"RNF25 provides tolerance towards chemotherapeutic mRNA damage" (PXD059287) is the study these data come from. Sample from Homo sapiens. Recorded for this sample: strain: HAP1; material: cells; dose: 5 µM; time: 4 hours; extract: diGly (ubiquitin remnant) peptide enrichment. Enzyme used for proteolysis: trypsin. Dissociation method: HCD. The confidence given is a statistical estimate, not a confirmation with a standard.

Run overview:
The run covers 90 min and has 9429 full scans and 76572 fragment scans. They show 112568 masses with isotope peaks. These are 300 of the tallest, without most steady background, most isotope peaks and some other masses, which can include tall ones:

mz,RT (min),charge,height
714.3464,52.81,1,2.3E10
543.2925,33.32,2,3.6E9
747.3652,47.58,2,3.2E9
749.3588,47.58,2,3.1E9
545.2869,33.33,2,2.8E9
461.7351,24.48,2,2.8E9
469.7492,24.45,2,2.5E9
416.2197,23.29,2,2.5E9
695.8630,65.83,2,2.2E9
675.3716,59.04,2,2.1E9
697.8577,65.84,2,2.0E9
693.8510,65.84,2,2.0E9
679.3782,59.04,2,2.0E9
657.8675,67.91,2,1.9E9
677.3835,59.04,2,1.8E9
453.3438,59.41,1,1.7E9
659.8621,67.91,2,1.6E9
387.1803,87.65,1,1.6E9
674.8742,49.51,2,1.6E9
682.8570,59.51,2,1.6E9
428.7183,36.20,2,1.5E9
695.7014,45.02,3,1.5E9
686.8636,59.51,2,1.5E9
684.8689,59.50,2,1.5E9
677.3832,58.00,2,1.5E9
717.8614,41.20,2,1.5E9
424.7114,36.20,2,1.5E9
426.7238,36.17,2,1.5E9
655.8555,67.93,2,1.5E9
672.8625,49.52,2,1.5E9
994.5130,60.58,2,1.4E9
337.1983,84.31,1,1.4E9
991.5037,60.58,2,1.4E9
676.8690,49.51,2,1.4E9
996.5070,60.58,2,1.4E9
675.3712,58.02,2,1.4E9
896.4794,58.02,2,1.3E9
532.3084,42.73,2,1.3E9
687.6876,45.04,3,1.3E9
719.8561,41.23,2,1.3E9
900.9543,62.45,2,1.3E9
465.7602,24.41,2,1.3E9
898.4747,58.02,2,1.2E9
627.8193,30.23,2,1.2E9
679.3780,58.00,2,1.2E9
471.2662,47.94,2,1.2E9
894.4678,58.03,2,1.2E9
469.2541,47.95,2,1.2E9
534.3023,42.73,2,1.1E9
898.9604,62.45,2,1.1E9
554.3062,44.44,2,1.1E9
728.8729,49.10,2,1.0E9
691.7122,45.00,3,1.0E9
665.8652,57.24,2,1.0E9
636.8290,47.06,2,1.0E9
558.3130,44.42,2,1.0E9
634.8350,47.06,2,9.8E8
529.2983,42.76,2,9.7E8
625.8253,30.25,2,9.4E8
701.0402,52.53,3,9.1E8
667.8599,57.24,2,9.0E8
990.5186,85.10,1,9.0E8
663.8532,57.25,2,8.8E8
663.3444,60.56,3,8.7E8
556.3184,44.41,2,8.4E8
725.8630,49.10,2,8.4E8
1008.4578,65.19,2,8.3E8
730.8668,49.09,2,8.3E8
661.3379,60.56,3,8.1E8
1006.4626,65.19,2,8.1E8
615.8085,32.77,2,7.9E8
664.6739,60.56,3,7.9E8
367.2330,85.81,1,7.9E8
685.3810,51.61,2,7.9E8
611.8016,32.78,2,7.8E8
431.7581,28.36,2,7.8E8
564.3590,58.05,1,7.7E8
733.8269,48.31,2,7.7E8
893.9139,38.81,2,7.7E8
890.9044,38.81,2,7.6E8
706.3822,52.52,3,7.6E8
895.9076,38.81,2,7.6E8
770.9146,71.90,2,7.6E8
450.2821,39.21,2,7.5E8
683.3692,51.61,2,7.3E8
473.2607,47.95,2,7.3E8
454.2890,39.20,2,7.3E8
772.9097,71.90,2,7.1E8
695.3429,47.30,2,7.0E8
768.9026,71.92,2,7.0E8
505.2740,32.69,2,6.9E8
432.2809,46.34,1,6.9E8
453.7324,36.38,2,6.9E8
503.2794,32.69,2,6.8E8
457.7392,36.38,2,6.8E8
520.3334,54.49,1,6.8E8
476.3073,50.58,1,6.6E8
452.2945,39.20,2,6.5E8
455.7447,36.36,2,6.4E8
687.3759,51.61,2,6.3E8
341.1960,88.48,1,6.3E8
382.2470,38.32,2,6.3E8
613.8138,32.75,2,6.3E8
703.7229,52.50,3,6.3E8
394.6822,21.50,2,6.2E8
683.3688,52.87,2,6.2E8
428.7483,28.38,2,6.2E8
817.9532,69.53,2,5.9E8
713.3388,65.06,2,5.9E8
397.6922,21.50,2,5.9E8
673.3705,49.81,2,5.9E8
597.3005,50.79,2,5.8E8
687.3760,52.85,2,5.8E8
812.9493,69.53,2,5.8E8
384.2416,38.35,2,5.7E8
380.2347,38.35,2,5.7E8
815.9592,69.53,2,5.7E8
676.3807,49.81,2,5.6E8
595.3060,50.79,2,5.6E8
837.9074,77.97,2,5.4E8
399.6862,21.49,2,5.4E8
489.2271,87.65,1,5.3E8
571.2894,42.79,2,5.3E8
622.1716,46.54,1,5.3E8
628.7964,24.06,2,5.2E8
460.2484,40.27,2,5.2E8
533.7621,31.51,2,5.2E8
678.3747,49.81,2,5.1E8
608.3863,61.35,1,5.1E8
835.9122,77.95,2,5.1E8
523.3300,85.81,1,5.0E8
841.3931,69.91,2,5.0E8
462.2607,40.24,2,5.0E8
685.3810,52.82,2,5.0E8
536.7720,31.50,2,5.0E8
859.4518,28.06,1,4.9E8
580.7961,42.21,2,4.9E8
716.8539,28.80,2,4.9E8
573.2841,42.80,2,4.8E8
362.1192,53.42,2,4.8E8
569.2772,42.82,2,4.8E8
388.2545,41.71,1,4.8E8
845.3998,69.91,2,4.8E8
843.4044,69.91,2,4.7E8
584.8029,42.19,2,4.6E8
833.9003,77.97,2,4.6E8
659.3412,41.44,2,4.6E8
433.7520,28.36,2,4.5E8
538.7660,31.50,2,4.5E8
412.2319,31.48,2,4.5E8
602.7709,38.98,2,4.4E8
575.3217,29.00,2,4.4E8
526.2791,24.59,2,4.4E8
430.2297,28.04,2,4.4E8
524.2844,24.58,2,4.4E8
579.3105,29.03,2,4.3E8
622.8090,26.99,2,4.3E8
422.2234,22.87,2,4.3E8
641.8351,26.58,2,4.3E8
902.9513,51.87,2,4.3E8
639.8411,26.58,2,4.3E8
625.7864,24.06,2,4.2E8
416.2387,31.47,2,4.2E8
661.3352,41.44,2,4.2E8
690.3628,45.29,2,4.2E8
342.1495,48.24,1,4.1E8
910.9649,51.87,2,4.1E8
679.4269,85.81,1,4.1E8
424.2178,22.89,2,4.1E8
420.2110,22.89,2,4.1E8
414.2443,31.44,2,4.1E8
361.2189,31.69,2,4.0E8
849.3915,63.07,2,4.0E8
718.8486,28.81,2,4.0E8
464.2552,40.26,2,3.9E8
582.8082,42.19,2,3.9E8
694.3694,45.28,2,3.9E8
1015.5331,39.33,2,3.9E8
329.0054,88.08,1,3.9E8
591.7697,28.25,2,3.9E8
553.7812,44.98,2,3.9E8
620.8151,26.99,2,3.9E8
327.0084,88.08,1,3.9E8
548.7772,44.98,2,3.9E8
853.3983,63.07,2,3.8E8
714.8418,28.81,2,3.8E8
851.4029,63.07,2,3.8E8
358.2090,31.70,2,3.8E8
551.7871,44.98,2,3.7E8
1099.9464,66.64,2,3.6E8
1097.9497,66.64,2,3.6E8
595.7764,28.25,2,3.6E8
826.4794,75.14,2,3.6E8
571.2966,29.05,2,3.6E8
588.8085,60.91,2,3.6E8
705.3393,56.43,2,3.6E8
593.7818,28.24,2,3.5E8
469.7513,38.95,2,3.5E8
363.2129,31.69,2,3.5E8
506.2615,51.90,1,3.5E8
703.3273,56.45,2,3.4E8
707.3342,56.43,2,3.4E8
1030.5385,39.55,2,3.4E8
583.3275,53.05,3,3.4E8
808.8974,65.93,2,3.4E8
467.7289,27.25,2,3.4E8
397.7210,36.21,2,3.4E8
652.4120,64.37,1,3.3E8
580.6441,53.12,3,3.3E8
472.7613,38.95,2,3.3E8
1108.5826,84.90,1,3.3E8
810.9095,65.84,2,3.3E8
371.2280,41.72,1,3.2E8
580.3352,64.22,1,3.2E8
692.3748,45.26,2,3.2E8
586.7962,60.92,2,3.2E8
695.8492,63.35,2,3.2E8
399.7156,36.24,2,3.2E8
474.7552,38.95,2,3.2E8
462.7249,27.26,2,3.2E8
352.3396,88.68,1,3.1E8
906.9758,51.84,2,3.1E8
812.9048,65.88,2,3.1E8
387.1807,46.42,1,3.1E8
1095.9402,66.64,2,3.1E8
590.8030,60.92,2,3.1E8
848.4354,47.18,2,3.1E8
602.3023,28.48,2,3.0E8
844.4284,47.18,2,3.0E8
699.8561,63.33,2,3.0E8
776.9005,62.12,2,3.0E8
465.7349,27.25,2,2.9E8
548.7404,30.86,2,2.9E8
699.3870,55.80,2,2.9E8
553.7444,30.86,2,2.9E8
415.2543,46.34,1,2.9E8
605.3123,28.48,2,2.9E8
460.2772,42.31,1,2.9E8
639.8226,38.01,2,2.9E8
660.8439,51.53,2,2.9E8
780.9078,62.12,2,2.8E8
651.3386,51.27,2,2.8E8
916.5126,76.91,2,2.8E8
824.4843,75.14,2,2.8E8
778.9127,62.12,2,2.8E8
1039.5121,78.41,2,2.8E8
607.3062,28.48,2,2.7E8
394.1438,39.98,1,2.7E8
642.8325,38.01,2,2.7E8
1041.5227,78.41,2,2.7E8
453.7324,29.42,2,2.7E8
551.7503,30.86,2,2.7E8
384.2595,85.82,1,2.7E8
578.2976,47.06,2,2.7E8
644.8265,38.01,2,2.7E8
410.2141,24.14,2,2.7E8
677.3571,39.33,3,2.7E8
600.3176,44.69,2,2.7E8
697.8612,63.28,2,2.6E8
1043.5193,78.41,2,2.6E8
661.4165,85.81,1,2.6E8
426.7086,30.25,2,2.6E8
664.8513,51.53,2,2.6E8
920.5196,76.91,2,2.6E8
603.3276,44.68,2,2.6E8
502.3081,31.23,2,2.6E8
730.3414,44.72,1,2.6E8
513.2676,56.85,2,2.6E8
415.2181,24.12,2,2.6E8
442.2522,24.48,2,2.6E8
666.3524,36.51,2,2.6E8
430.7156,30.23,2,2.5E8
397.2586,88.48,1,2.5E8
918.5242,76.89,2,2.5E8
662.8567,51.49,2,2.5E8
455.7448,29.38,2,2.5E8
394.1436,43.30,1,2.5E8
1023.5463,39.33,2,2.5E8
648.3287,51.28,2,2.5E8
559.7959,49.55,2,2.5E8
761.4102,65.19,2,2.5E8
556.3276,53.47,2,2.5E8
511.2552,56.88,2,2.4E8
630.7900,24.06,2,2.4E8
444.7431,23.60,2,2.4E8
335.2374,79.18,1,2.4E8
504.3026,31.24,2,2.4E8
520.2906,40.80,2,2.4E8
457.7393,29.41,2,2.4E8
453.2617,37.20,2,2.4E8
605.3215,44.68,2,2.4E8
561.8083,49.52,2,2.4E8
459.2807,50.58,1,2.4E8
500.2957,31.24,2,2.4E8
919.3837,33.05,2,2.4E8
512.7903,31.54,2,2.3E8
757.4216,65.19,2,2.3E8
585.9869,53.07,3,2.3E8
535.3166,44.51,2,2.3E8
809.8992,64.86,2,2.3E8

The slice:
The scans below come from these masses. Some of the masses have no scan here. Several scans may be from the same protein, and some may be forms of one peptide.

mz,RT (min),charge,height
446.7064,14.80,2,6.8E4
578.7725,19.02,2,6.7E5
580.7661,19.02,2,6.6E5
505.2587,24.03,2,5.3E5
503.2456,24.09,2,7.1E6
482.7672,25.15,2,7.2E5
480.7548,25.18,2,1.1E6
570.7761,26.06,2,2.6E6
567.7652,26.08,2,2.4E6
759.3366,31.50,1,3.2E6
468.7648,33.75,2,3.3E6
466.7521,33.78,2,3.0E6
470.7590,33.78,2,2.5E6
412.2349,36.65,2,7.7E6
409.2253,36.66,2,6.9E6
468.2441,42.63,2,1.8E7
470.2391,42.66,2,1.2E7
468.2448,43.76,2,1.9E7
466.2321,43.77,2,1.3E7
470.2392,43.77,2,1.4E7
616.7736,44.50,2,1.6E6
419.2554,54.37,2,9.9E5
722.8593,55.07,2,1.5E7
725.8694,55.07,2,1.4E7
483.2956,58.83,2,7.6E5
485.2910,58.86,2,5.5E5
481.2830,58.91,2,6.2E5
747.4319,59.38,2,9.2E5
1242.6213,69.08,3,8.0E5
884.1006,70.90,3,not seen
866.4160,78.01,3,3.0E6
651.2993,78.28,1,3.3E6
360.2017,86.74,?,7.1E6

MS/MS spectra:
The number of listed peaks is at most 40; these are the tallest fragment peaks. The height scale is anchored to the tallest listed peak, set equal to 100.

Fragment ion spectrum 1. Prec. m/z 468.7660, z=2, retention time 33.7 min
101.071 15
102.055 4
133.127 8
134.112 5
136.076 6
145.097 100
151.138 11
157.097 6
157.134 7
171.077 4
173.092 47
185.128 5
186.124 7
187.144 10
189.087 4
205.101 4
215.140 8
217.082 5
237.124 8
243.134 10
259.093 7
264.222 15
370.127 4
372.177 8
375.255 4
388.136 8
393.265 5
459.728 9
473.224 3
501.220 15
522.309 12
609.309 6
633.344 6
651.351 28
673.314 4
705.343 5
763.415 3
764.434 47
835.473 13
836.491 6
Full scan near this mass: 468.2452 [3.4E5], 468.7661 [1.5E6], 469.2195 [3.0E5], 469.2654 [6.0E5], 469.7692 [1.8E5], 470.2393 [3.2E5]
Rank 1: TALEEEIK[+4.0251]
Reliability: 0.99
Close rivals: none
Source protein: Ras GTPase-activating-like protein IQGAP2 (IQGAP2, Q13576)
Identified fragments: imm E (102.055); y1-H2O (133.127); y1-NH3 (134.112); a2 (145.097); y1 (151.138); AL-CO internal (157.134); b2 (173.092); AL internal (185.128); LE-CO internal (215.140); LE internal (243.134); EE internal (259.093); y2 (264.222); EEE-H2O internal (370.127); LEE internal (372.177); y3-H2O (375.255); EEE internal (388.136); y3 (393.265); LEEE internal (501.220); y4 (522.309); y5-H2O (633.344); y5 (651.351); y6 (764.434); y7 (835.473)

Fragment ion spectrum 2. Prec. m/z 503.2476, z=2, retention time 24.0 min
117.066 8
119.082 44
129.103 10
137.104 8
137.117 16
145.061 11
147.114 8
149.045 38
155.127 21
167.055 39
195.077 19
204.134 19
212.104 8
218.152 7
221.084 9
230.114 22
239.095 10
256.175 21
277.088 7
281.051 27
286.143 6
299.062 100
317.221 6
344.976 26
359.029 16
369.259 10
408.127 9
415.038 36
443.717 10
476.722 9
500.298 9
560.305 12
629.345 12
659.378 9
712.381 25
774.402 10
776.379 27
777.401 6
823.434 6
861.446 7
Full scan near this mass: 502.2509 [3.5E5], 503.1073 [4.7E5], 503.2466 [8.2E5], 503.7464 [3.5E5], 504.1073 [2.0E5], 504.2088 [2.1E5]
Rank 1: GSSDVDQLGK
Reliability: 0.90
Close rivals: none
Source protein: Cyclin-dependent kinase 6 (CDK6, Q00534)
Identified fragments: a2 (117.066); y1-H2O (129.103); b2 (145.061); y1 (147.114); y2 (204.134); y3 (317.221); y5 (560.305); y6 (659.378); y7 (774.402); y8 (861.446)

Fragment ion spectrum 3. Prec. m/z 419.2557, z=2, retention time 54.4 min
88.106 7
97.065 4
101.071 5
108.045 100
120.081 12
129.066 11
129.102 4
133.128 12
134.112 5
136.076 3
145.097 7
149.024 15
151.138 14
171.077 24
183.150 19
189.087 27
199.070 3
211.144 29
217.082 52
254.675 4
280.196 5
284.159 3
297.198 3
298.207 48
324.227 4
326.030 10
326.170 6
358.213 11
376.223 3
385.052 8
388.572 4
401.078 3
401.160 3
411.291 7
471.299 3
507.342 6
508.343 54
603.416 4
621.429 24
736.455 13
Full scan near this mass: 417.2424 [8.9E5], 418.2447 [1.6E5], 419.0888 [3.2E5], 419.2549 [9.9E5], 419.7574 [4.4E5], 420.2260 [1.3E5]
Rank 1: ESLPLFK[+4.0251]
Reliability: 0.99
Close rivals: none
Source protein: ATM interactor (ATMIN, O43313)
Identified fragments: imm F (120.081); y1-H2O (133.128); y1-NH3 (134.112); y1 (151.138); LP-CO internal (183.150); a2 (189.087); b2-H2O (199.070); LP internal (211.144); b2 (217.082); y4²⁺ (254.675); y2-H2O (280.196); y2 (298.207); LPL internal (324.227); PLF internal (358.213); y3 (411.291); LPLF internal (471.299); y4 (508.343); y5 (621.429)

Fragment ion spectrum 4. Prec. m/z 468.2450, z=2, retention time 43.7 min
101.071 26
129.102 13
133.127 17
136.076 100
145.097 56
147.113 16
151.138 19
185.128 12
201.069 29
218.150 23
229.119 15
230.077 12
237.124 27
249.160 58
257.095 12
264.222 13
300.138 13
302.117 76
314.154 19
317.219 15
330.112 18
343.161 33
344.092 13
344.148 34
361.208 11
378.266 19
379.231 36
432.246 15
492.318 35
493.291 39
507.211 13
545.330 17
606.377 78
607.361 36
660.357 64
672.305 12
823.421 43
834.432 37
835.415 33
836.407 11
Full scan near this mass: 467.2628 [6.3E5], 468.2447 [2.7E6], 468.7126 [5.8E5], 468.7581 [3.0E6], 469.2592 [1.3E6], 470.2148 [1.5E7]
Rank 1: TC[+125.0477]LDNLK[+4.0251]
Reliability: 0.90
Close rivals: none
Source protein: Ras GTPase-activating-like protein IQGAP2 (IQGAP2, Q13576)
Identified fragments: y1-H2O (133.127); y1 (151.138); y2 (264.222); a2 (302.117); b2 (330.112); LDN internal (343.161); y3 (378.266); y4 (493.291); y5 (606.377); y6 (834.432)

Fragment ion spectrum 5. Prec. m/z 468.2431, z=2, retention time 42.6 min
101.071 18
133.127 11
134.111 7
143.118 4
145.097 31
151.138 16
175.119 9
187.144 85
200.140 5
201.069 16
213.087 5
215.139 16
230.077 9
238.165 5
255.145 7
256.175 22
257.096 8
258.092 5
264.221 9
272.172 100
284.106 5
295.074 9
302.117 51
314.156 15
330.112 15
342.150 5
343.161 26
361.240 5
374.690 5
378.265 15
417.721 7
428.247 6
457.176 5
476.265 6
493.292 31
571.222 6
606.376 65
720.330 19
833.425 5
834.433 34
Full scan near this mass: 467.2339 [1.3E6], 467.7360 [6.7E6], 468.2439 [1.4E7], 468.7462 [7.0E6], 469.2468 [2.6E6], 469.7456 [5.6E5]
Same precursor as scan 4. Recurring here: that scan's b2, y1, y2, y3, y4, y5 and y6.
Rank 1: TC[+125.0477]LDNLK[+4.0251]
Reliability: 0.90
Close rivals: none
Source protein: Ras GTPase-activating-like protein IQGAP2 (IQGAP2, Q13576)
Identified fragments: y1-H2O (133.127); y1-NH3 (134.111); y1 (151.138); y2 (264.221); a2 (302.117); b2 (330.112); LDN internal (343.161); y3-NH3 (361.240); y3 (378.265); y6²⁺ (417.721); C[+125.0477]LD internal (457.176); y4-NH3 (476.265); y4 (493.292); C[+125.0477]LDN internal (571.222); y5 (606.376); y6 (834.433)

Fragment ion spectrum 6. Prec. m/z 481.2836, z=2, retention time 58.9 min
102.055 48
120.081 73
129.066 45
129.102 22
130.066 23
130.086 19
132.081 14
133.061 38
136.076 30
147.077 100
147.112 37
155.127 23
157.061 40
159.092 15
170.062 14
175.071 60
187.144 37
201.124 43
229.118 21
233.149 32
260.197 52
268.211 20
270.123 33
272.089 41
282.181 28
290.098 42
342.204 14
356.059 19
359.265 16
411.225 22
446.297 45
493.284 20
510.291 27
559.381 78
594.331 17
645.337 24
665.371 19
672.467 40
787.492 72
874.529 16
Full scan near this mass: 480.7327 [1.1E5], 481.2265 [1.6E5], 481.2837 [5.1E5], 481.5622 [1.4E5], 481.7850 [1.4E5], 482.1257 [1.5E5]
Rank 1: SSDILSVLK
Reliability: 0.99
Close rivals: none
Source protein: Ras GTPase-activating-like protein IQGAP2 (IQGAP2, Q13576)
Identified fragments: y1-H2O (129.102); y1-NH3 (130.086); a2 (147.077); y1 (147.112); b2-H2O (157.061); b2 (175.071); LS internal (201.124); DI internal (229.118); y2 (260.197); b3-H2O (272.089); b3 (290.098); DIL internal (342.204); y3 (359.265); y4 (446.297); y5 (559.381); y6 (672.467); y7 (787.492); y8 (874.529)

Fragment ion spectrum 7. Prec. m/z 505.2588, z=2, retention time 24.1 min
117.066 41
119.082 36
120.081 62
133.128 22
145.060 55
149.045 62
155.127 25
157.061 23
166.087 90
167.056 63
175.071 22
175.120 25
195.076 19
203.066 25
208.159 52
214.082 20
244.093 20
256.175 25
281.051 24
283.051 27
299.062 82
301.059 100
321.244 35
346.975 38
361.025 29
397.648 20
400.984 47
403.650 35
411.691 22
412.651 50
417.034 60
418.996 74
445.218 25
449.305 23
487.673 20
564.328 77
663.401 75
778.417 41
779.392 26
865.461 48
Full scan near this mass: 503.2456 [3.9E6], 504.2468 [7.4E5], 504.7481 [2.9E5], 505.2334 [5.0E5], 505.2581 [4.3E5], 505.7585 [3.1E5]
Relative to scan 2, this peptide measures about 4.02 Da heavier. The peaks in common include scan 2's b2. Moved by the same mass: that scan's y2 to 208.159, y3 to 321.244, y5 to 564.328, y6 to 663.401, y7 to 778.417.
Rank 1: GSSDVDQLGK[+4.0251]
Reliability: 0.99
Close rivals: none
Source protein: Cyclin-dependent kinase 6 (CDK6, Q00534)
Identified fragments: a2 (117.066); y1-H2O (133.128); b2 (145.060); y2 (208.159); b3-H2O (214.082); y3 (321.244); y4 (449.305); y5 (564.328); y6 (663.401); y7 (778.417); y8 (865.461)

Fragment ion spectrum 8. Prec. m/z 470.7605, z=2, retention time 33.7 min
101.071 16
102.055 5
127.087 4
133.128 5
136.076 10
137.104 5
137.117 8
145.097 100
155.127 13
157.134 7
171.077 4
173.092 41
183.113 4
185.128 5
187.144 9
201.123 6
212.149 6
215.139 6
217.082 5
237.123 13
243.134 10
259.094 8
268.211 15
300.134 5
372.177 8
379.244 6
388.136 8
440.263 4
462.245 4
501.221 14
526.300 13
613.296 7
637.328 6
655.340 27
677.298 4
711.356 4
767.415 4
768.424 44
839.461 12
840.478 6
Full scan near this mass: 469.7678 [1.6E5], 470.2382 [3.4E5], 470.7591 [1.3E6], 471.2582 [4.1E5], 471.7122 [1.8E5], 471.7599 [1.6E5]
Compared with scan 1, the neutral mass is about 3.99 Da heavier. Recurring here: that scan's b2. Shifted by that mass: scan 1's y1 to 155.127, y2 to 268.211, y4 to 526.300, y5 to 655.340, y6 to 768.424.
Rank 1: TALEEEIK[+8.0142]
Reliability: 0.99
Close rivals: none
Source protein: Ras GTPase-activating-like protein IQGAP2 (IQGAP2, Q13576)
Identified fragments: imm E (102.055); y1-H2O (137.117); a2 (145.097); y1 (155.127); AL-CO internal (157.134); b2 (173.092); AL internal (185.128); LE-CO internal (215.139); LE internal (243.134); EE internal (259.094); y2 (268.211); LEE internal (372.177); y3-H2O (379.244); EEE internal (388.136); p-NH3²⁺ (462.245); LEEE internal (501.221); y4 (526.300); y5-H2O (637.328); y5 (655.340); y6 (768.424); y7 (839.461)

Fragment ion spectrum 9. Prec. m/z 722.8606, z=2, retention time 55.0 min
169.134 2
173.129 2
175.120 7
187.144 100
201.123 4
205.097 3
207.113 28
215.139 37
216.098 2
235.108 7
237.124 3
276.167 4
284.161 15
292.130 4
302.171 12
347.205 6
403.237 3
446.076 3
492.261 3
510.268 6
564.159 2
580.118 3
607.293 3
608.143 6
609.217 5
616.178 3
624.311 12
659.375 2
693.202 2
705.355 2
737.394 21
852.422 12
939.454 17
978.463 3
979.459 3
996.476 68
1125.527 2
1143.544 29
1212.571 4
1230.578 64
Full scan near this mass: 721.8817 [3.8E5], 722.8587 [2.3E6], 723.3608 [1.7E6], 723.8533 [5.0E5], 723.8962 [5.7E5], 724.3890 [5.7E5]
Rank 1: TLSFGSDLNYATR
Reliability: 0.99
Close rivals: none
Source protein: Eukaryotic translation initiation factor 3 subunit A (EIF3A, Q14152)
Identified fragments: LS-CO internal (173.129); y1 (175.120); a2 (187.144); LS internal (201.123); FG internal (205.097); SF-CO internal (207.113); b2 (215.139); SF internal (235.108); y2 (276.167); b3-H2O (284.161); SFG internal (292.130); b3 (302.171); y3 (347.205); y4-H2O (492.261); y4 (510.268); y5 (624.311); y6 (737.394); y7 (852.422); y8 (939.454); y9-H2O (978.463); y9-H2O M+1 (979.459); y9 (996.476); y10-H2O (1125.527); y10 (1143.544); y11-H2O (1212.571); y11 (1230.578)

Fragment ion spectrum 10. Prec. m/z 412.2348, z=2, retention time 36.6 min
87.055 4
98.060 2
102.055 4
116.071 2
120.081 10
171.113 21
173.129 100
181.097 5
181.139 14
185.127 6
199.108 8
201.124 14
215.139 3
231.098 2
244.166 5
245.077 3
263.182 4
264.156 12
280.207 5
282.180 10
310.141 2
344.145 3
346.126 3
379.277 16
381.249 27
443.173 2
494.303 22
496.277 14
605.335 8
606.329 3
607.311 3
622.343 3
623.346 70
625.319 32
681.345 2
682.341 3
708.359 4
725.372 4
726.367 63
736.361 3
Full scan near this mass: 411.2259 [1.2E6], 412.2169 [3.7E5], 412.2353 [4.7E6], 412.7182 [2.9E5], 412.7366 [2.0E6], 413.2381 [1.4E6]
Rank 1: SLEDVVR[+6.0201]
Reliability: 0.99
Close rivals: none
Source protein: Eukaryotic translation initiation factor 3 subunit A (EIF3A, Q14152) (or a close relative)
Identified fragments: imm E (102.055); a2 (173.129); y1 (181.139); b2 (201.124); ED internal (245.077); y2-NH3 (263.182); y2 (280.207); EDV internal (344.145); y3 (379.277); y4 (494.303); y5-H2O (605.335); y5 (623.346); b6-H2O (625.319)

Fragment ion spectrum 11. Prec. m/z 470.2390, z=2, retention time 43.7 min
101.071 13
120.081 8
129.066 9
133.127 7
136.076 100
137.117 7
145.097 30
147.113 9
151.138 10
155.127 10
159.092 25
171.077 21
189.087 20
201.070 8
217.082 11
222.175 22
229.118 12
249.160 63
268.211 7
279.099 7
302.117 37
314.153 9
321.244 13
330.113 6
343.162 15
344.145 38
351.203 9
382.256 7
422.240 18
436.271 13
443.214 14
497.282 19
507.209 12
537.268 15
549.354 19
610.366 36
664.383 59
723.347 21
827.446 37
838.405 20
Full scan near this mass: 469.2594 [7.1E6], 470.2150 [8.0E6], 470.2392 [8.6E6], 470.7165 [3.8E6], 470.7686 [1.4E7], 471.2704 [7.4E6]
Compared with scan 4, the neutral mass is about 3.99 Da heavier. The peaks in common include that scan's b2. Shifted by that mass: that scan's y1 to 155.127, y2 to 268.211, y3 to 382.256, y4 to 497.282, y5 to 610.366.
Rank 1: TC[+125.0477]LDNLK[+8.0142]
Reliability: 0.90
Close rivals: none
Source protein: Ras GTPase-activating-like protein IQGAP2 (IQGAP2, Q13576)
Identified fragments: y1-H2O (137.117); y1 (155.127); y2 (268.211); a2 (302.117); b2 (330.113); y3 (382.256); y4 (497.282); y5 (610.366)

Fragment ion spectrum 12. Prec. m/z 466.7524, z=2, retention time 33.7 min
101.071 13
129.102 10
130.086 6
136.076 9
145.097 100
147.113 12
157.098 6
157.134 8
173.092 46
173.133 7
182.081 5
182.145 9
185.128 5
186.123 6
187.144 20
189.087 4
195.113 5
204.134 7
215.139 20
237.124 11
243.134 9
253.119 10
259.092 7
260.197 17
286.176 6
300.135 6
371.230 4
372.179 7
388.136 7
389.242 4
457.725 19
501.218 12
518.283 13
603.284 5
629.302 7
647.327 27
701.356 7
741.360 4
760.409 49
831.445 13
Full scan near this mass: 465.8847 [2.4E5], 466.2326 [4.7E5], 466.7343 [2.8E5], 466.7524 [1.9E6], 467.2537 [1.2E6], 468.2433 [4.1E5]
Relative to scan 1, the neutral mass is about 4.03 Da lighter. Recurring here: that scan's b2. Shifted by that mass: scan 1's y1 to 147.113, y2 to 260.197, y3 to 389.242, y4 to 518.283, y5 to 647.327.
Rank 1: TALEEEIK
Reliability: 0.99
Close rivals: none
Source protein: Ras GTPase-activating-like protein IQGAP2 (IQGAP2, Q13576)
Identified fragments: y1-H2O (129.102); y1-NH3 (130.086); a2 (145.097); y1 (147.113); AL-CO internal (157.134); b2 (173.092); AL internal (185.128); LE-CO internal (215.139); LE internal (243.134); EE internal (259.092); y2 (260.197); b3 (286.176); y3-H2O (371.230); LEE internal (372.179); EEE internal (388.136); y3 (389.242); LEEE internal (501.218); y4 (518.283); y5 (647.327); y6 (760.409); y7 (831.445)

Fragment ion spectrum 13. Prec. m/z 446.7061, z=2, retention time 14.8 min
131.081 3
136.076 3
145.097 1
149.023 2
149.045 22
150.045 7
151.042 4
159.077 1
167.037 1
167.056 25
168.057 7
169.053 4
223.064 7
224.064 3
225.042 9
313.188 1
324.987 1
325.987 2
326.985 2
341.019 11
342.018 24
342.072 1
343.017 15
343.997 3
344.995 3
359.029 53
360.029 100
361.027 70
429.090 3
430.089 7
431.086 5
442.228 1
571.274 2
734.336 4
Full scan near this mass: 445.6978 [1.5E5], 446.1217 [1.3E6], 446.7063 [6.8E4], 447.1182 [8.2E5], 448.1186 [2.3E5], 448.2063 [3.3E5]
Rank 1: SAYEEQR[+10.0083]
Reliability: 0.65
Close rivals: none
Source protein: Eukaryotic translation initiation factor 3 subunit A (EIF3A, Q14152), if the peptide is right
Identified fragments: a2 (131.081); imm Y (136.076); b2 (159.077); y2 (313.188); y3 (442.228); y4 (571.274); y5 (734.336)

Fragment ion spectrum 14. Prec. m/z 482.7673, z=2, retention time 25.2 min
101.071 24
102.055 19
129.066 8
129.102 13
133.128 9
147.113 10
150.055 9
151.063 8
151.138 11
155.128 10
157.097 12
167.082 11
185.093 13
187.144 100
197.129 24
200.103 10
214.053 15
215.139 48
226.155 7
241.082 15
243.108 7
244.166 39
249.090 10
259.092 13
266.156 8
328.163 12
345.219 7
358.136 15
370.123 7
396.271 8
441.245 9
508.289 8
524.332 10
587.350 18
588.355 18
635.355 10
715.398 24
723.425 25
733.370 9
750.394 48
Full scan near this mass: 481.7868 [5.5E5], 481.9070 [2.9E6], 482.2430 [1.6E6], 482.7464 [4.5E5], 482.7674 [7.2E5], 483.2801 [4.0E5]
Rank 1: TLNQDIEK[+4.0251]
Reliability: 0.45
Close rivals: none
Source protein: ATM interactor (ATMIN, O43313), if the peptide is right
Identified fragments: imm Q (101.071); imm E (102.055); y1-H2O (133.128); y1 (151.138); a2 (187.144); b2-H2O (197.129); b2 (215.139); NQD internal (358.136); y4 (508.289); y6-NH3 (733.370); y6 (750.394)

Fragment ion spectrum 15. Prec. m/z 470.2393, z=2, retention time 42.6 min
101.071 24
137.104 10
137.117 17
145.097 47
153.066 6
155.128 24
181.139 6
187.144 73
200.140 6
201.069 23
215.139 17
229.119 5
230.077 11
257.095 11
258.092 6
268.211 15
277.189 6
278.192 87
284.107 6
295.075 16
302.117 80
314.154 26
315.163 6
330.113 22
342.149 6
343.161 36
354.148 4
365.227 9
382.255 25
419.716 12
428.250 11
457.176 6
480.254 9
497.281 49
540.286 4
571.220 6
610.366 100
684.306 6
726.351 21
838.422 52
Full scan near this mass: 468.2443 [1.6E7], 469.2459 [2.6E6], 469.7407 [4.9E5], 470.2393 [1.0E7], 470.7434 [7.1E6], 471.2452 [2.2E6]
The same precursor as scan 11. The peaks in common include scan 11's b2, y1, y2, y3, y4 and y5.
Rank 1: TC[+125.0477]LDNLK[+8.0142]
Reliability: 0.90
Close rivals: none
Source protein: Ras GTPase-activating-like protein IQGAP2 (IQGAP2, Q13576)
Identified fragments: y1-H2O (137.117); y1 (155.128); LD internal (229.119); DN internal (230.077); y2 (268.211); a2 (302.117); C[+125.0477]L-CO internal (314.154); b2 (330.113); C[+125.0477]L internal (342.149); LDN internal (343.161); y3-NH3 (365.227); y3 (382.255); y6²⁺ (419.716); C[+125.0477]LD internal (457.176); y4-NH3 (480.254); y4 (497.281); C[+125.0477]LDN internal (571.220); y5 (610.366); y6 (838.422)

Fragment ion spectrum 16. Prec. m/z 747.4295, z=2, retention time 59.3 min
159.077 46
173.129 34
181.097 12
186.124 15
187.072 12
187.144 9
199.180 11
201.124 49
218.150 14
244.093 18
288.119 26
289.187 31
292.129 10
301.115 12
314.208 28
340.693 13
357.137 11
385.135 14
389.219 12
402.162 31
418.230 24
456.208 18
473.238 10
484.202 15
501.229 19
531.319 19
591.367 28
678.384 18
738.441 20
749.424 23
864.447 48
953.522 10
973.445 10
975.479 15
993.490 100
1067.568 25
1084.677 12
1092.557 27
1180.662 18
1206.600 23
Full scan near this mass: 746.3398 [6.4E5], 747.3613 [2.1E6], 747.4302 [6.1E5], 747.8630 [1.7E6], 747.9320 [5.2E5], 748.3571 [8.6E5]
Rank 1: SLIINTNPVEVYK[+4.0251]
Reliability: 0.99
Close rivals: none
Source protein: Ras GTPase-activating-like protein IQGAP2 (IQGAP2, Q13576)
Identified fragments: a2 (173.129); b2 (201.124); b3 (314.208); y7-NH3²⁺ (418.230); y6 (738.441); y8 (953.522); y9 (1067.568); b11 (1180.662)

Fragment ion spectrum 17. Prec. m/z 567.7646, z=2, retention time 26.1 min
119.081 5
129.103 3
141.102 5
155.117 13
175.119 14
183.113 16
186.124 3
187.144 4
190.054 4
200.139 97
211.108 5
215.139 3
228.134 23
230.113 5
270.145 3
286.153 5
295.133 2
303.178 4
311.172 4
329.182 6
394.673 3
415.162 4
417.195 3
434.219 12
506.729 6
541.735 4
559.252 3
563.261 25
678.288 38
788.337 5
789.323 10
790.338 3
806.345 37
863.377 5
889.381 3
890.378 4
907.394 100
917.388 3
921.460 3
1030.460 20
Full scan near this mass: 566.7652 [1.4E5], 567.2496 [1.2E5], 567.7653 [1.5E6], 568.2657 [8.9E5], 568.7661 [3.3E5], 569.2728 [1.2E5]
Rank 1: NLTQDEMQR
Reliability: 0.99
Close rivals: none
Source protein: Eukaryotic translation initiation factor 3 subunit A (EIF3A, Q14152)
Identified fragments: y1 (175.119); LT-CO internal (187.144); a2 (200.139); b2-NH3 (211.108); LT internal (215.139); b2 (228.134); TQ internal (230.113); y2-NH3 (286.153); y2 (303.178); b3-H2O (311.172); b3 (329.182); y6-H2O²⁺ (394.673); y3-NH3 (417.195); y3 (434.219); p-NH3²⁺ (559.252); y4 (563.261); y5 (678.288); y6-H2O (788.337); y6-NH3 (789.323); y6 (806.345); y7-H2O (889.381); y7 (907.394)

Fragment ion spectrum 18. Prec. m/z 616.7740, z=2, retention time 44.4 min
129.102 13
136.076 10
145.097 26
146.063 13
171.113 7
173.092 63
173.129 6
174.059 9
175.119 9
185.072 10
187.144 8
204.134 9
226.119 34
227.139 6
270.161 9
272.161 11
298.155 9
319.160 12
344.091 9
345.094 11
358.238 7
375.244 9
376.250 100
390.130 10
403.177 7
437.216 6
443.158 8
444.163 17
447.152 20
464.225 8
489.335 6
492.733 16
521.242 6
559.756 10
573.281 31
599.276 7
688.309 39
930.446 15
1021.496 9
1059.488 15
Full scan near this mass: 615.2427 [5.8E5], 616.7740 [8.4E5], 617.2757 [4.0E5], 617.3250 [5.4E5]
Rank 1: [+42.0106]-MEK[+114.0429]DGLC[+125.0477]R
Reliability: 0.90
Close rivals: none
Source protein: Cyclin-dependent kinase 6 (CDK6, Q00534)
Identified fragments: a1 (146.063); b1 (174.059); y1 (175.119); y2 (403.177); y7-H2O²⁺ (521.242); y4 (573.281); y5 (688.309); y6 (930.446); y7 (1059.488)

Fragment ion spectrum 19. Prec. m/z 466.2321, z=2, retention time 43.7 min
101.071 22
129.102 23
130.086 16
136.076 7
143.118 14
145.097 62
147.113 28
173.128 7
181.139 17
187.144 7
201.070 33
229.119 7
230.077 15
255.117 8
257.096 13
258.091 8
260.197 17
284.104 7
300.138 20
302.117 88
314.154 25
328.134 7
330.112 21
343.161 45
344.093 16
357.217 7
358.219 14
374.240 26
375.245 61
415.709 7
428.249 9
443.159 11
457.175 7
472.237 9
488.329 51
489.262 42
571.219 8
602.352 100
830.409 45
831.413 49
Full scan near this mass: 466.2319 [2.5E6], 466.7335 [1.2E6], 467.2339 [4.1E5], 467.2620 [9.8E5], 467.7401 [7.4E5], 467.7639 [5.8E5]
Relative to scan 5, the neutral mass is about 4.02 Da lighter. Recurring here: scan 5's b2. Shifted by that mass: that scan's y1 to 147.113, y2 to 260.197, y3 to 374.240, y4 to 489.262, y5 to 602.352.
Rank 1: TC[+125.0477]LDNLK
Reliability: 0.90
Close rivals: none
Source protein: Ras GTPase-activating-like protein IQGAP2 (IQGAP2, Q13576)
Identified fragments: y1-H2O (129.102); y1-NH3 (130.086); y1 (147.113); LD internal (229.119); DN internal (230.077); y2 (260.197); a2 (302.117); b2 (330.112); LDN internal (343.161); y3-NH3 (357.217); y3 (374.240); y6²⁺ (415.709); C[+125.0477]LD internal (457.175); y4-NH3 (472.237); y4 (489.262); C[+125.0477]LDN internal (571.219); y5 (602.352); y6 (830.409)

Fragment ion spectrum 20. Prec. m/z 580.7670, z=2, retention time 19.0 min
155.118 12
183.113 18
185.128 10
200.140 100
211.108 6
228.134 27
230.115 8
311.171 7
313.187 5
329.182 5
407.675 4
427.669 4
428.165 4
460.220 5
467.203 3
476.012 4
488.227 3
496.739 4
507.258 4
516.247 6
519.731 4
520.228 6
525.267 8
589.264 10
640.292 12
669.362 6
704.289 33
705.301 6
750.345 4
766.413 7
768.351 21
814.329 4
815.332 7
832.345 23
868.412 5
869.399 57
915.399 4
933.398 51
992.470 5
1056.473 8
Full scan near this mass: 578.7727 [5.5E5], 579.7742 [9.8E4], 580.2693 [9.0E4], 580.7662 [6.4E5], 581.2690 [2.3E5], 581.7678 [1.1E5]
Against scan 17, this peptide measures about 26.00 Da heavier. The peaks in common include scan 17's b2 and b3. Moved by the same mass: scan 17's y3 to 460.220, y4 to 589.264, y5 to 704.289, y6 to 832.345, y7 to 933.398.
Rank 1: NLTQDEM[+15.9949]QR[+10.0083]
Reliability: 0.99
Close rivals: none
Source protein: Eukaryotic translation initiation factor 3 subunit A (EIF3A, Q14152)
Identified fragments: y1 (185.128); a2 (200.140); b2-NH3 (211.108); b2 (228.134); TQ internal (230.115); b3-H2O (311.171); y2 (313.187); b3 (329.182); y6-H2O²⁺ (407.675); y3 (460.220); y7²⁺ (467.203); y4-CH4SO (525.267); y4 (589.264); y5-CH4SO (640.292); y5 (704.289); y6-CH4SO (768.351); y6-NH3 (815.332); y6 (832.345); y7-CH4SO (869.399); y7 (933.398)

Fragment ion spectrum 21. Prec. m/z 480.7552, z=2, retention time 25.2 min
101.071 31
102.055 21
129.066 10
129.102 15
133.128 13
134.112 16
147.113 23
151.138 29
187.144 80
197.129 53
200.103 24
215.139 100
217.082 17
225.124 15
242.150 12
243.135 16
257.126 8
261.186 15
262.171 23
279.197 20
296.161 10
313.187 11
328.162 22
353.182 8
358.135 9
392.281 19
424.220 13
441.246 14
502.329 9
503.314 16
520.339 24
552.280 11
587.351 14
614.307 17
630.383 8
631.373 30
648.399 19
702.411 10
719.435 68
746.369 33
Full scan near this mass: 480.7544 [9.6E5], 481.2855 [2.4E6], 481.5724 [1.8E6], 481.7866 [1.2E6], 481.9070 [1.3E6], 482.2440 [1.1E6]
Rank 1: TLNQDIEK
Reliability: 0.85
Close rivals: none
Source protein: ATM interactor (ATMIN, O43313)
Identified fragments: imm Q (101.071); imm E (102.055); y1-H2O (129.102); y1 (147.113); a2 (187.144); b2-H2O (197.129); b2 (215.139); NQD internal (358.135); y5-H2O (614.307); y6 (746.369)

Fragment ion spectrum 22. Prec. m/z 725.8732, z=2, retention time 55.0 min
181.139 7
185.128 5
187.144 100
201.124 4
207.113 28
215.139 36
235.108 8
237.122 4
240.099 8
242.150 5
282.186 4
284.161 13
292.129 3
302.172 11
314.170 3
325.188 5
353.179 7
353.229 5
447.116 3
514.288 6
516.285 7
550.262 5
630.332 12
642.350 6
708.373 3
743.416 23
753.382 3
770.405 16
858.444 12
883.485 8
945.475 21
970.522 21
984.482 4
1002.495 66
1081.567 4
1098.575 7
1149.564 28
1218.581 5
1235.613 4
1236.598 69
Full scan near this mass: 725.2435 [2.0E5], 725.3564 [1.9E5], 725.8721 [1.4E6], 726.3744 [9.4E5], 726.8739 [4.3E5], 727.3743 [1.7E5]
Relative to scan 9, the neutral mass is about 6.03 Da heavier. The peaks in common include scan 9's b2 and b3. Shifted by that mass: that scan's y1 to 181.139, y2 to 282.186, y3 to 353.229, y4 to 516.285, y5 to 630.332.
Rank 1: TLSFGSDLNYATR[+6.0201]
Reliability: 0.90
Close rivals: none
Source protein: Eukaryotic translation initiation factor 3 subunit A (EIF3A, Q14152)
Identified fragments: y1 (181.139); a2 (187.144); LS internal (201.124); SF-CO internal (207.113); b2 (215.139); SF internal (235.108); y2 (282.186); b3-H2O (284.161); SFG internal (292.129); b3 (302.172); y3 (353.229); y4 (516.285); y5 (630.332); y6 (743.416); y7 (858.444); y8 (945.475); y9-H2O (984.482); y9 (1002.495); y10 (1149.564); y11-H2O (1218.581); y11 (1236.598)

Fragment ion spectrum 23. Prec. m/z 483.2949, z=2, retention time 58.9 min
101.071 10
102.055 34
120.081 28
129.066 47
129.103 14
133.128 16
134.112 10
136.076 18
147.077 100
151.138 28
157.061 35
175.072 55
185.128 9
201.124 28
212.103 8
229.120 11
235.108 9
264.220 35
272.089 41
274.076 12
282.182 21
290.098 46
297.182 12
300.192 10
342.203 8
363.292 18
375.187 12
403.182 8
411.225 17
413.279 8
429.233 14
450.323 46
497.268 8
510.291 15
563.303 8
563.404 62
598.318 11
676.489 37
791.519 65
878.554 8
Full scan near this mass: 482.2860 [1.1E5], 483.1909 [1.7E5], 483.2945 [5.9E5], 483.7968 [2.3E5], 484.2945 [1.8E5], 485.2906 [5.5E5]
Compared with scan 6, the neutral mass is about 4.02 Da heavier. Recurring here: scan 6's b2 and b3. Moved by the same mass: that scan's y1 to 151.138, y2 to 264.220, y3 to 363.292, y4 to 450.323, y5 to 563.404.
Rank 1: SSDILSVLK[+4.0251]
Reliability: 0.99
Close rivals: none
Source protein: Ras GTPase-activating-like protein IQGAP2 (IQGAP2, Q13576)
Identified fragments: y1-H2O (133.128); y1-NH3 (134.112); a2 (147.077); y1 (151.138); b2-H2O (157.061); b2 (175.072); LS internal (201.124); DI internal (229.120); y2 (264.220); b3-H2O (272.089); LSV-H2O internal (282.182); b3 (290.098); LSV internal (300.192); DIL internal (342.203); y3 (363.292); a4 (375.187); b4 (403.182); ILSV internal (413.279); SDIL internal (429.233); y4 (450.323); y5 (563.404); y6 (676.489); y7 (791.519); y8 (878.554)

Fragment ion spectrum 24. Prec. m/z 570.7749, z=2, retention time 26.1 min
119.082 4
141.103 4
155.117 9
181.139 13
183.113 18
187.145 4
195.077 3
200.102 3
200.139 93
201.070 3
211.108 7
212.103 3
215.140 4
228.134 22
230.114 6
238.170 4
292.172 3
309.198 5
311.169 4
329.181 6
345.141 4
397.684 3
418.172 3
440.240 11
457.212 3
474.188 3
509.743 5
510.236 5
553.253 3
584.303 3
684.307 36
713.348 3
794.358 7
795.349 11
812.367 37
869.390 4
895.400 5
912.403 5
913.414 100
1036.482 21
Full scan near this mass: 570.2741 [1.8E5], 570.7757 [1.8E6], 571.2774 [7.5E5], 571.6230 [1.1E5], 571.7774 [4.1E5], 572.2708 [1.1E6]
Relative to scan 17, this peptide measures about 6.02 Da heavier. The peaks in common include that scan's b2 and b3. Shifted by that mass: scan 17's y1 to 181.139, y2 to 309.198, y3 to 440.240, y5 to 684.307, y6 to 812.367.
Rank 1: NLTQDEMQR[+6.0201]
Reliability: 0.99
Close rivals: none
Source protein: Eukaryotic translation initiation factor 3 subunit A (EIF3A, Q14152)
Identified fragments: y1 (181.139); LT-CO internal (187.145); a2 (200.139); b2-NH3 (211.108); TQ-H2O internal (212.103); LT internal (215.140); b2 (228.134); TQ internal (230.114); y2-NH3 (292.172); y2 (309.198); b3-H2O (311.169); b3 (329.181); TQD internal (345.141); y6-H2O²⁺ (397.684); y3 (440.240); y7²⁺ (457.212); y5 (684.307); y6-H2O (794.358); y6 (812.367); y7-H2O (895.400); y7 (913.414)

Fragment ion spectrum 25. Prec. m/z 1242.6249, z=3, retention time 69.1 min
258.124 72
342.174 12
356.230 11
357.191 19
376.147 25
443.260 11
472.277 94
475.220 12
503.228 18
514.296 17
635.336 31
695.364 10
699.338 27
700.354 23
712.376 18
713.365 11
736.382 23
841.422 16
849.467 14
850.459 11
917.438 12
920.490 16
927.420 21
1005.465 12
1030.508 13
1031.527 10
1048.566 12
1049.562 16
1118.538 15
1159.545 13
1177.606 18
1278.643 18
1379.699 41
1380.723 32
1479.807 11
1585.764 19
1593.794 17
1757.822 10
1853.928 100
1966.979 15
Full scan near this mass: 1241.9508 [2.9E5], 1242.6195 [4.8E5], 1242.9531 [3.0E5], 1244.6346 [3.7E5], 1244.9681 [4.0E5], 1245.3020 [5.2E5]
Rank 1: AWVNQLETQTGEASK[+114.0429]LPYDVTTEQALTYPEVK picked at isotope +2
Reliability: 0.90
Close rivals: none
Source protein: Ras GTPase-activating-like protein IQGAP2 (IQGAP2, Q13576)
Identified fragments: b2 (258.124); VNQ internal (342.174); K[+114.0429]L internal (356.230); b3 (357.191); PYD internal (376.147); SK[+114.0429]L internal (443.260); y4 (472.277); PYDV internal (475.220); ASK[+114.0429]L internal (514.296); y5 (635.336); b6 (712.376); y6 (736.382); b7 (841.422); y7 (849.467); y9-NH3 (1031.527); y9 (1048.566); y9 M+1 (1049.562); y10 (1177.606); y11 (1278.643); y12 (1379.699); y14 (1593.794); b15 (1757.822); y16 (1853.928); y17 (1966.979)

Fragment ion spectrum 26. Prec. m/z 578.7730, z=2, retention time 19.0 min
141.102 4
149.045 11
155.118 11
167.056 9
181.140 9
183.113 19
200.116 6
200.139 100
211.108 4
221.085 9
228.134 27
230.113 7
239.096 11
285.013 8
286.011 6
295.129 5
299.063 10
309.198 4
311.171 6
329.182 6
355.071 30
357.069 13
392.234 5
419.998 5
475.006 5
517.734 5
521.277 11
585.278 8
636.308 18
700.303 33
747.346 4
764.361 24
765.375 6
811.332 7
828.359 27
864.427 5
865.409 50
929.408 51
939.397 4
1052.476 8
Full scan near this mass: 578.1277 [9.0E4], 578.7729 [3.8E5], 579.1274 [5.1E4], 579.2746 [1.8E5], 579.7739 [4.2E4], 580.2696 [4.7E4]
Compared with scan 24, the neutral mass is about 16.00 Da heavier. The peaks in common include that scan's b2, b3, y1 and y2. Moved by the same mass: that scan's y5 to 700.303, y6 to 828.359, y7 to 929.408.
Rank 1: NLTQDEM[+15.9949]QR[+6.0201]
Reliability: 0.99
Close rivals: none
Source protein: Eukaryotic translation initiation factor 3 subunit A (EIF3A, Q14152)
Identified fragments: y1 (181.140); a2 (200.139); b2-NH3 (211.108); b2 (228.134); TQ internal (230.113); y2 (309.198); b3-H2O (311.171); b3 (329.182); y3-CH4SO (392.234); y4-CH4SO (521.277); y4 (585.278); y5-CH4SO (636.308); y5 (700.303); y6-CH4SO (764.361); y6-NH3 (811.332); y6 (828.359); y7-CH4SO (865.409); y7 (929.408)

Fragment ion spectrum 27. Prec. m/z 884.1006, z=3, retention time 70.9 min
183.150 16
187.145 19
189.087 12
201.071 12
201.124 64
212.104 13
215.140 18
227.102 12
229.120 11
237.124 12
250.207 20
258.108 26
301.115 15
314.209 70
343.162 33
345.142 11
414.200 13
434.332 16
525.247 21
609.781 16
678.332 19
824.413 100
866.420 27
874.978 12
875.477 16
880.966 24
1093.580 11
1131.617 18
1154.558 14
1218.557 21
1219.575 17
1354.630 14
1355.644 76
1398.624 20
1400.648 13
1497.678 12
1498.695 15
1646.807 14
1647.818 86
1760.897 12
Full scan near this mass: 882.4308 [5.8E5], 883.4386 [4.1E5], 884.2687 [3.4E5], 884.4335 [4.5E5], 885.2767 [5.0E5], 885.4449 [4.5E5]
Rank 1: SSTSNANDIIPEC[+125.0477]ADK[+4.0251]YYDALVK[+4.0251]
Reliability: 0.60
Close rivals: none
Source protein: Ras GTPase-activating-like protein IQGAP2 (IQGAP2, Q13576), if the peptide is right
Identified fragments: y2 (250.207); b3-H2O (258.108); AND internal (301.115); NDI internal (343.162); b4-H2O (345.142); ANDI internal (414.200); y4 (434.332); y13²⁺ (824.413); y7 (875.477); y14²⁺ (880.966); y13 (1647.818); y14 (1760.897)

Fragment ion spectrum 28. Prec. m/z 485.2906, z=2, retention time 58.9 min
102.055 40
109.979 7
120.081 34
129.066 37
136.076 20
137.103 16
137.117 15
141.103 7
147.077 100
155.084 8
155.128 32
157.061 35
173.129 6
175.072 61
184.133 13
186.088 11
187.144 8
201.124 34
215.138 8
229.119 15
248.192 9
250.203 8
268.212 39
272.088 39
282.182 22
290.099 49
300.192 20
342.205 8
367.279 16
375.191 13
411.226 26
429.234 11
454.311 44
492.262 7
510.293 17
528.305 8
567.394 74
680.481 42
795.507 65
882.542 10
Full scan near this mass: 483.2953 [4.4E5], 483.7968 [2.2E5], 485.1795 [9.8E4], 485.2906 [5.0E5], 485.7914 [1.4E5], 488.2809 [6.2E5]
Relative to scan 6, the neutral mass is about 8.01 Da heavier. The peaks in common include scan 6's b2 and b3. Moved by the same mass: that scan's y1 to 155.128, y2 to 268.212, y3 to 367.279, y4 to 454.311, y5 to 567.394.
Rank 1: SSDILSVLK[+8.0142]
Reliability: 0.99
Close rivals: none
Source protein: Ras GTPase-activating-like protein IQGAP2 (IQGAP2, Q13576)
Identified fragments: y1-H2O (137.117); a2 (147.077); y1 (155.128); b2-H2O (157.061); LS-CO internal (173.129); b2 (175.072); LS internal (201.124); DI internal (229.119); y2-H2O (250.203); y2 (268.212); b3-H2O (272.088); LSV-H2O internal (282.182); b3 (290.099); LSV internal (300.192); DIL internal (342.205); y3 (367.279); SDIL internal (429.234); y4 (454.311); y5 (567.394); y6 (680.481); y7 (795.507); y8 (882.542)

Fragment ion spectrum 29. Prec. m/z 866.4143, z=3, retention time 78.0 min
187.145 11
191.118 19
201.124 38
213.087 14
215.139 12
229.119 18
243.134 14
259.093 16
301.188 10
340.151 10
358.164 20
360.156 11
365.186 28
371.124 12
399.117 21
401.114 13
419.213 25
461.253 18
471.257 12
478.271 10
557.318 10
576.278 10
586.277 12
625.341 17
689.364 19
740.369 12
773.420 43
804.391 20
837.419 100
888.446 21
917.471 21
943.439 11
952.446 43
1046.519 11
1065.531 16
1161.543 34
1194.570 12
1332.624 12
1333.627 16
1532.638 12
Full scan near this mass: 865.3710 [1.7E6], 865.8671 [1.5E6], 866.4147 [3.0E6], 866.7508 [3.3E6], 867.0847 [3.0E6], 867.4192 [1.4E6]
Rank 1: AFK[+114.0429]DIDIEDLEELDPDFIM[+15.9949]AK
Reliability: 0.99
Close rivals: none
Source protein: Eukaryotic translation initiation factor 3 subunit A (EIF3A, Q14152)
Identified fragments: a2 (191.118); y2-NH3 (201.124); DP internal (213.087); IE-CO internal (215.139); DI internal (229.119); IE internal (243.134); EE internal (259.093); y3-CH4SO (301.188); DIE-H2O internal (340.151); DIE internal (358.164); PDF internal (360.156); y3 (365.186); y7²⁺ (419.213); b3 (461.253); K[+114.0429]DI internal (471.257); y4 (478.271); b4 (576.278); y5 (625.341); b5 (689.364); y6 (740.369); y7-CH4SO (773.420); b6 (804.391); y7 (837.419); y8-CH4SO (888.446); b7 (917.471); y8 (952.446); b8 (1046.519); y9 (1065.531); b9 (1161.543); y10 (1194.570)

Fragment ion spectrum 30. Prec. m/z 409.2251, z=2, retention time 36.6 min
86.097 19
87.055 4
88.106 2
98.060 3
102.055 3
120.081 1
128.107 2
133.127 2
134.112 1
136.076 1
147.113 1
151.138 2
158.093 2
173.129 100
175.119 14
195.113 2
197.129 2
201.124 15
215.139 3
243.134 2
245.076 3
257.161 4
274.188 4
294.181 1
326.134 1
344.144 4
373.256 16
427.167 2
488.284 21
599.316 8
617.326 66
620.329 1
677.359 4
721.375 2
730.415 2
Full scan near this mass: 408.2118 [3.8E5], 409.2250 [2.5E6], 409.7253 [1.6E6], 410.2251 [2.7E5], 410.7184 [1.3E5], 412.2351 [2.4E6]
Relative to scan 10, this peptide measures about 6.02 Da lighter. Shared peaks include that scan's b2. Moved by the same mass: that scan's y1 to 175.119, y2 to 274.188, y3 to 373.256, y4 to 488.284, y5 to 617.326.
Rank 1: SLEDVVR
Reliability: 0.99
Close rivals: none
Source protein: Eukaryotic translation initiation factor 3 subunit A (EIF3A, Q14152) (or a close relative)
Identified fragments: imm L/I (86.097); imm E (102.055); y1-NH3 (158.093); a2 (173.129); y1 (175.119); b2 (201.124); LE-CO internal (215.139); LE internal (243.134); ED internal (245.076); y2-NH3 (257.161); y2 (274.188); EDV-H2O internal (326.134); EDV internal (344.144); y3 (373.256); y4 (488.284); y5-H2O (599.316); y5 (617.326); y6 (730.415)

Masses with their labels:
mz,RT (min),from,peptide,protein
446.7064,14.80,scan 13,SAYEEQR[+10.0083] (uncertain),"EIF3A, if the peptide is right"
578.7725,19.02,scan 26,NLTQDEM[+15.9949]QR[+6.0201],EIF3A
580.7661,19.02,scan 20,NLTQDEM[+15.9949]QR[+10.0083],EIF3A
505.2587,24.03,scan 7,GSSDVDQLGK[+4.0251],CDK6
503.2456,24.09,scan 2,GSSDVDQLGK,CDK6
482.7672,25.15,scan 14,TLNQDIEK[+4.0251] (only a guess),"ATMIN, if the peptide is right"
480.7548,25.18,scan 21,TLNQDIEK,ATMIN
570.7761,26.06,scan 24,NLTQDEMQR[+6.0201],EIF3A
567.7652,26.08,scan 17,NLTQDEMQR,EIF3A
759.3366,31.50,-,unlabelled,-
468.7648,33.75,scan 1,TALEEEIK[+4.0251],IQGAP2
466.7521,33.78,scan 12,TALEEEIK,IQGAP2
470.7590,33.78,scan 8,TALEEEIK[+8.0142],IQGAP2
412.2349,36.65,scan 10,SLEDVVR[+6.0201],EIF3A (or a close relative)
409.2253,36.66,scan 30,SLEDVVR,EIF3A (or a close relative)
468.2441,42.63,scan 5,TC[+125.0477]LDNLK[+4.0251],IQGAP2
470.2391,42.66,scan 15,TC[+125.0477]LDNLK[+8.0142],IQGAP2
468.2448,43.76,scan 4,TC[+125.0477]LDNLK[+4.0251],IQGAP2
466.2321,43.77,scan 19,TC[+125.0477]LDNLK,IQGAP2
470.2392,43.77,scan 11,TC[+125.0477]LDNLK[+8.0142],IQGAP2
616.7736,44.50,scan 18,[+42.0106]-MEK[+114.0429]DGLC[+125.0477]R,CDK6
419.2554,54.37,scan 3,ESLPLFK[+4.0251],ATMIN
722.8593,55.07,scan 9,TLSFGSDLNYATR,EIF3A
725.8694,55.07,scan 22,TLSFGSDLNYATR[+6.0201],EIF3A
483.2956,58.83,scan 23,SSDILSVLK[+4.0251],IQGAP2
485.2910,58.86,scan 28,SSDILSVLK[+8.0142],IQGAP2
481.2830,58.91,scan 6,SSDILSVLK,IQGAP2
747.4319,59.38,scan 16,SLIINTNPVEVYK[+4.0251],IQGAP2
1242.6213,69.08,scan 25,AWVNQLETQTGEASK[+114.0429]LPYDVTTEQALTYPEVK picked at isotope +2,IQGAP2
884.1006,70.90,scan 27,SSTSNANDIIPEC[+125.0477]ADK[+4.0251]YYDALVK[+4.0251] (uncertain),"IQGAP2, if the peptide is right"
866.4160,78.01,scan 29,AFK[+114.0429]DIDIEDLEELDPDFIM[+15.9949]AK,EIF3A
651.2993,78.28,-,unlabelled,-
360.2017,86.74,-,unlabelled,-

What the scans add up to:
- Scans 1, 4, 5, 6, 8, 11, 12, 15, 16, 19, 23, 25 and 28: 5 peptides of Ras GTPase-activating-like protein IQGAP2 (IQGAP2, Q13576). These scans cover residues 554-562, 941-948, 997-1041 and 1448-1454 of its 1575 residues. Scan 27 may belong here too.
- Scans 2, 7 and 18: 2 peptides of Cyclin-dependent kinase 6 (CDK6, Q00534). These scans cover residues 1-8 and 221-230 of its 326 residues.
- Scans 3 and 21: 2 peptides of ATM interactor (ATMIN, O43313). These scans cover residues 364-370 and 554-561 of its 823 residues. Scan 14 may belong here too.
- Scans 9, 10, 17, 20, 22, 24, 26, 29 and 30: 4 peptides of Eukaryotic translation initiation factor 3 subunit A (EIF3A, Q14152). These scans cover residues 85-91, 309-317, 490-502 and 652-672 of its 1382 residues. 1 of the peptides could also come from a close relative. Scan 13 may belong here too.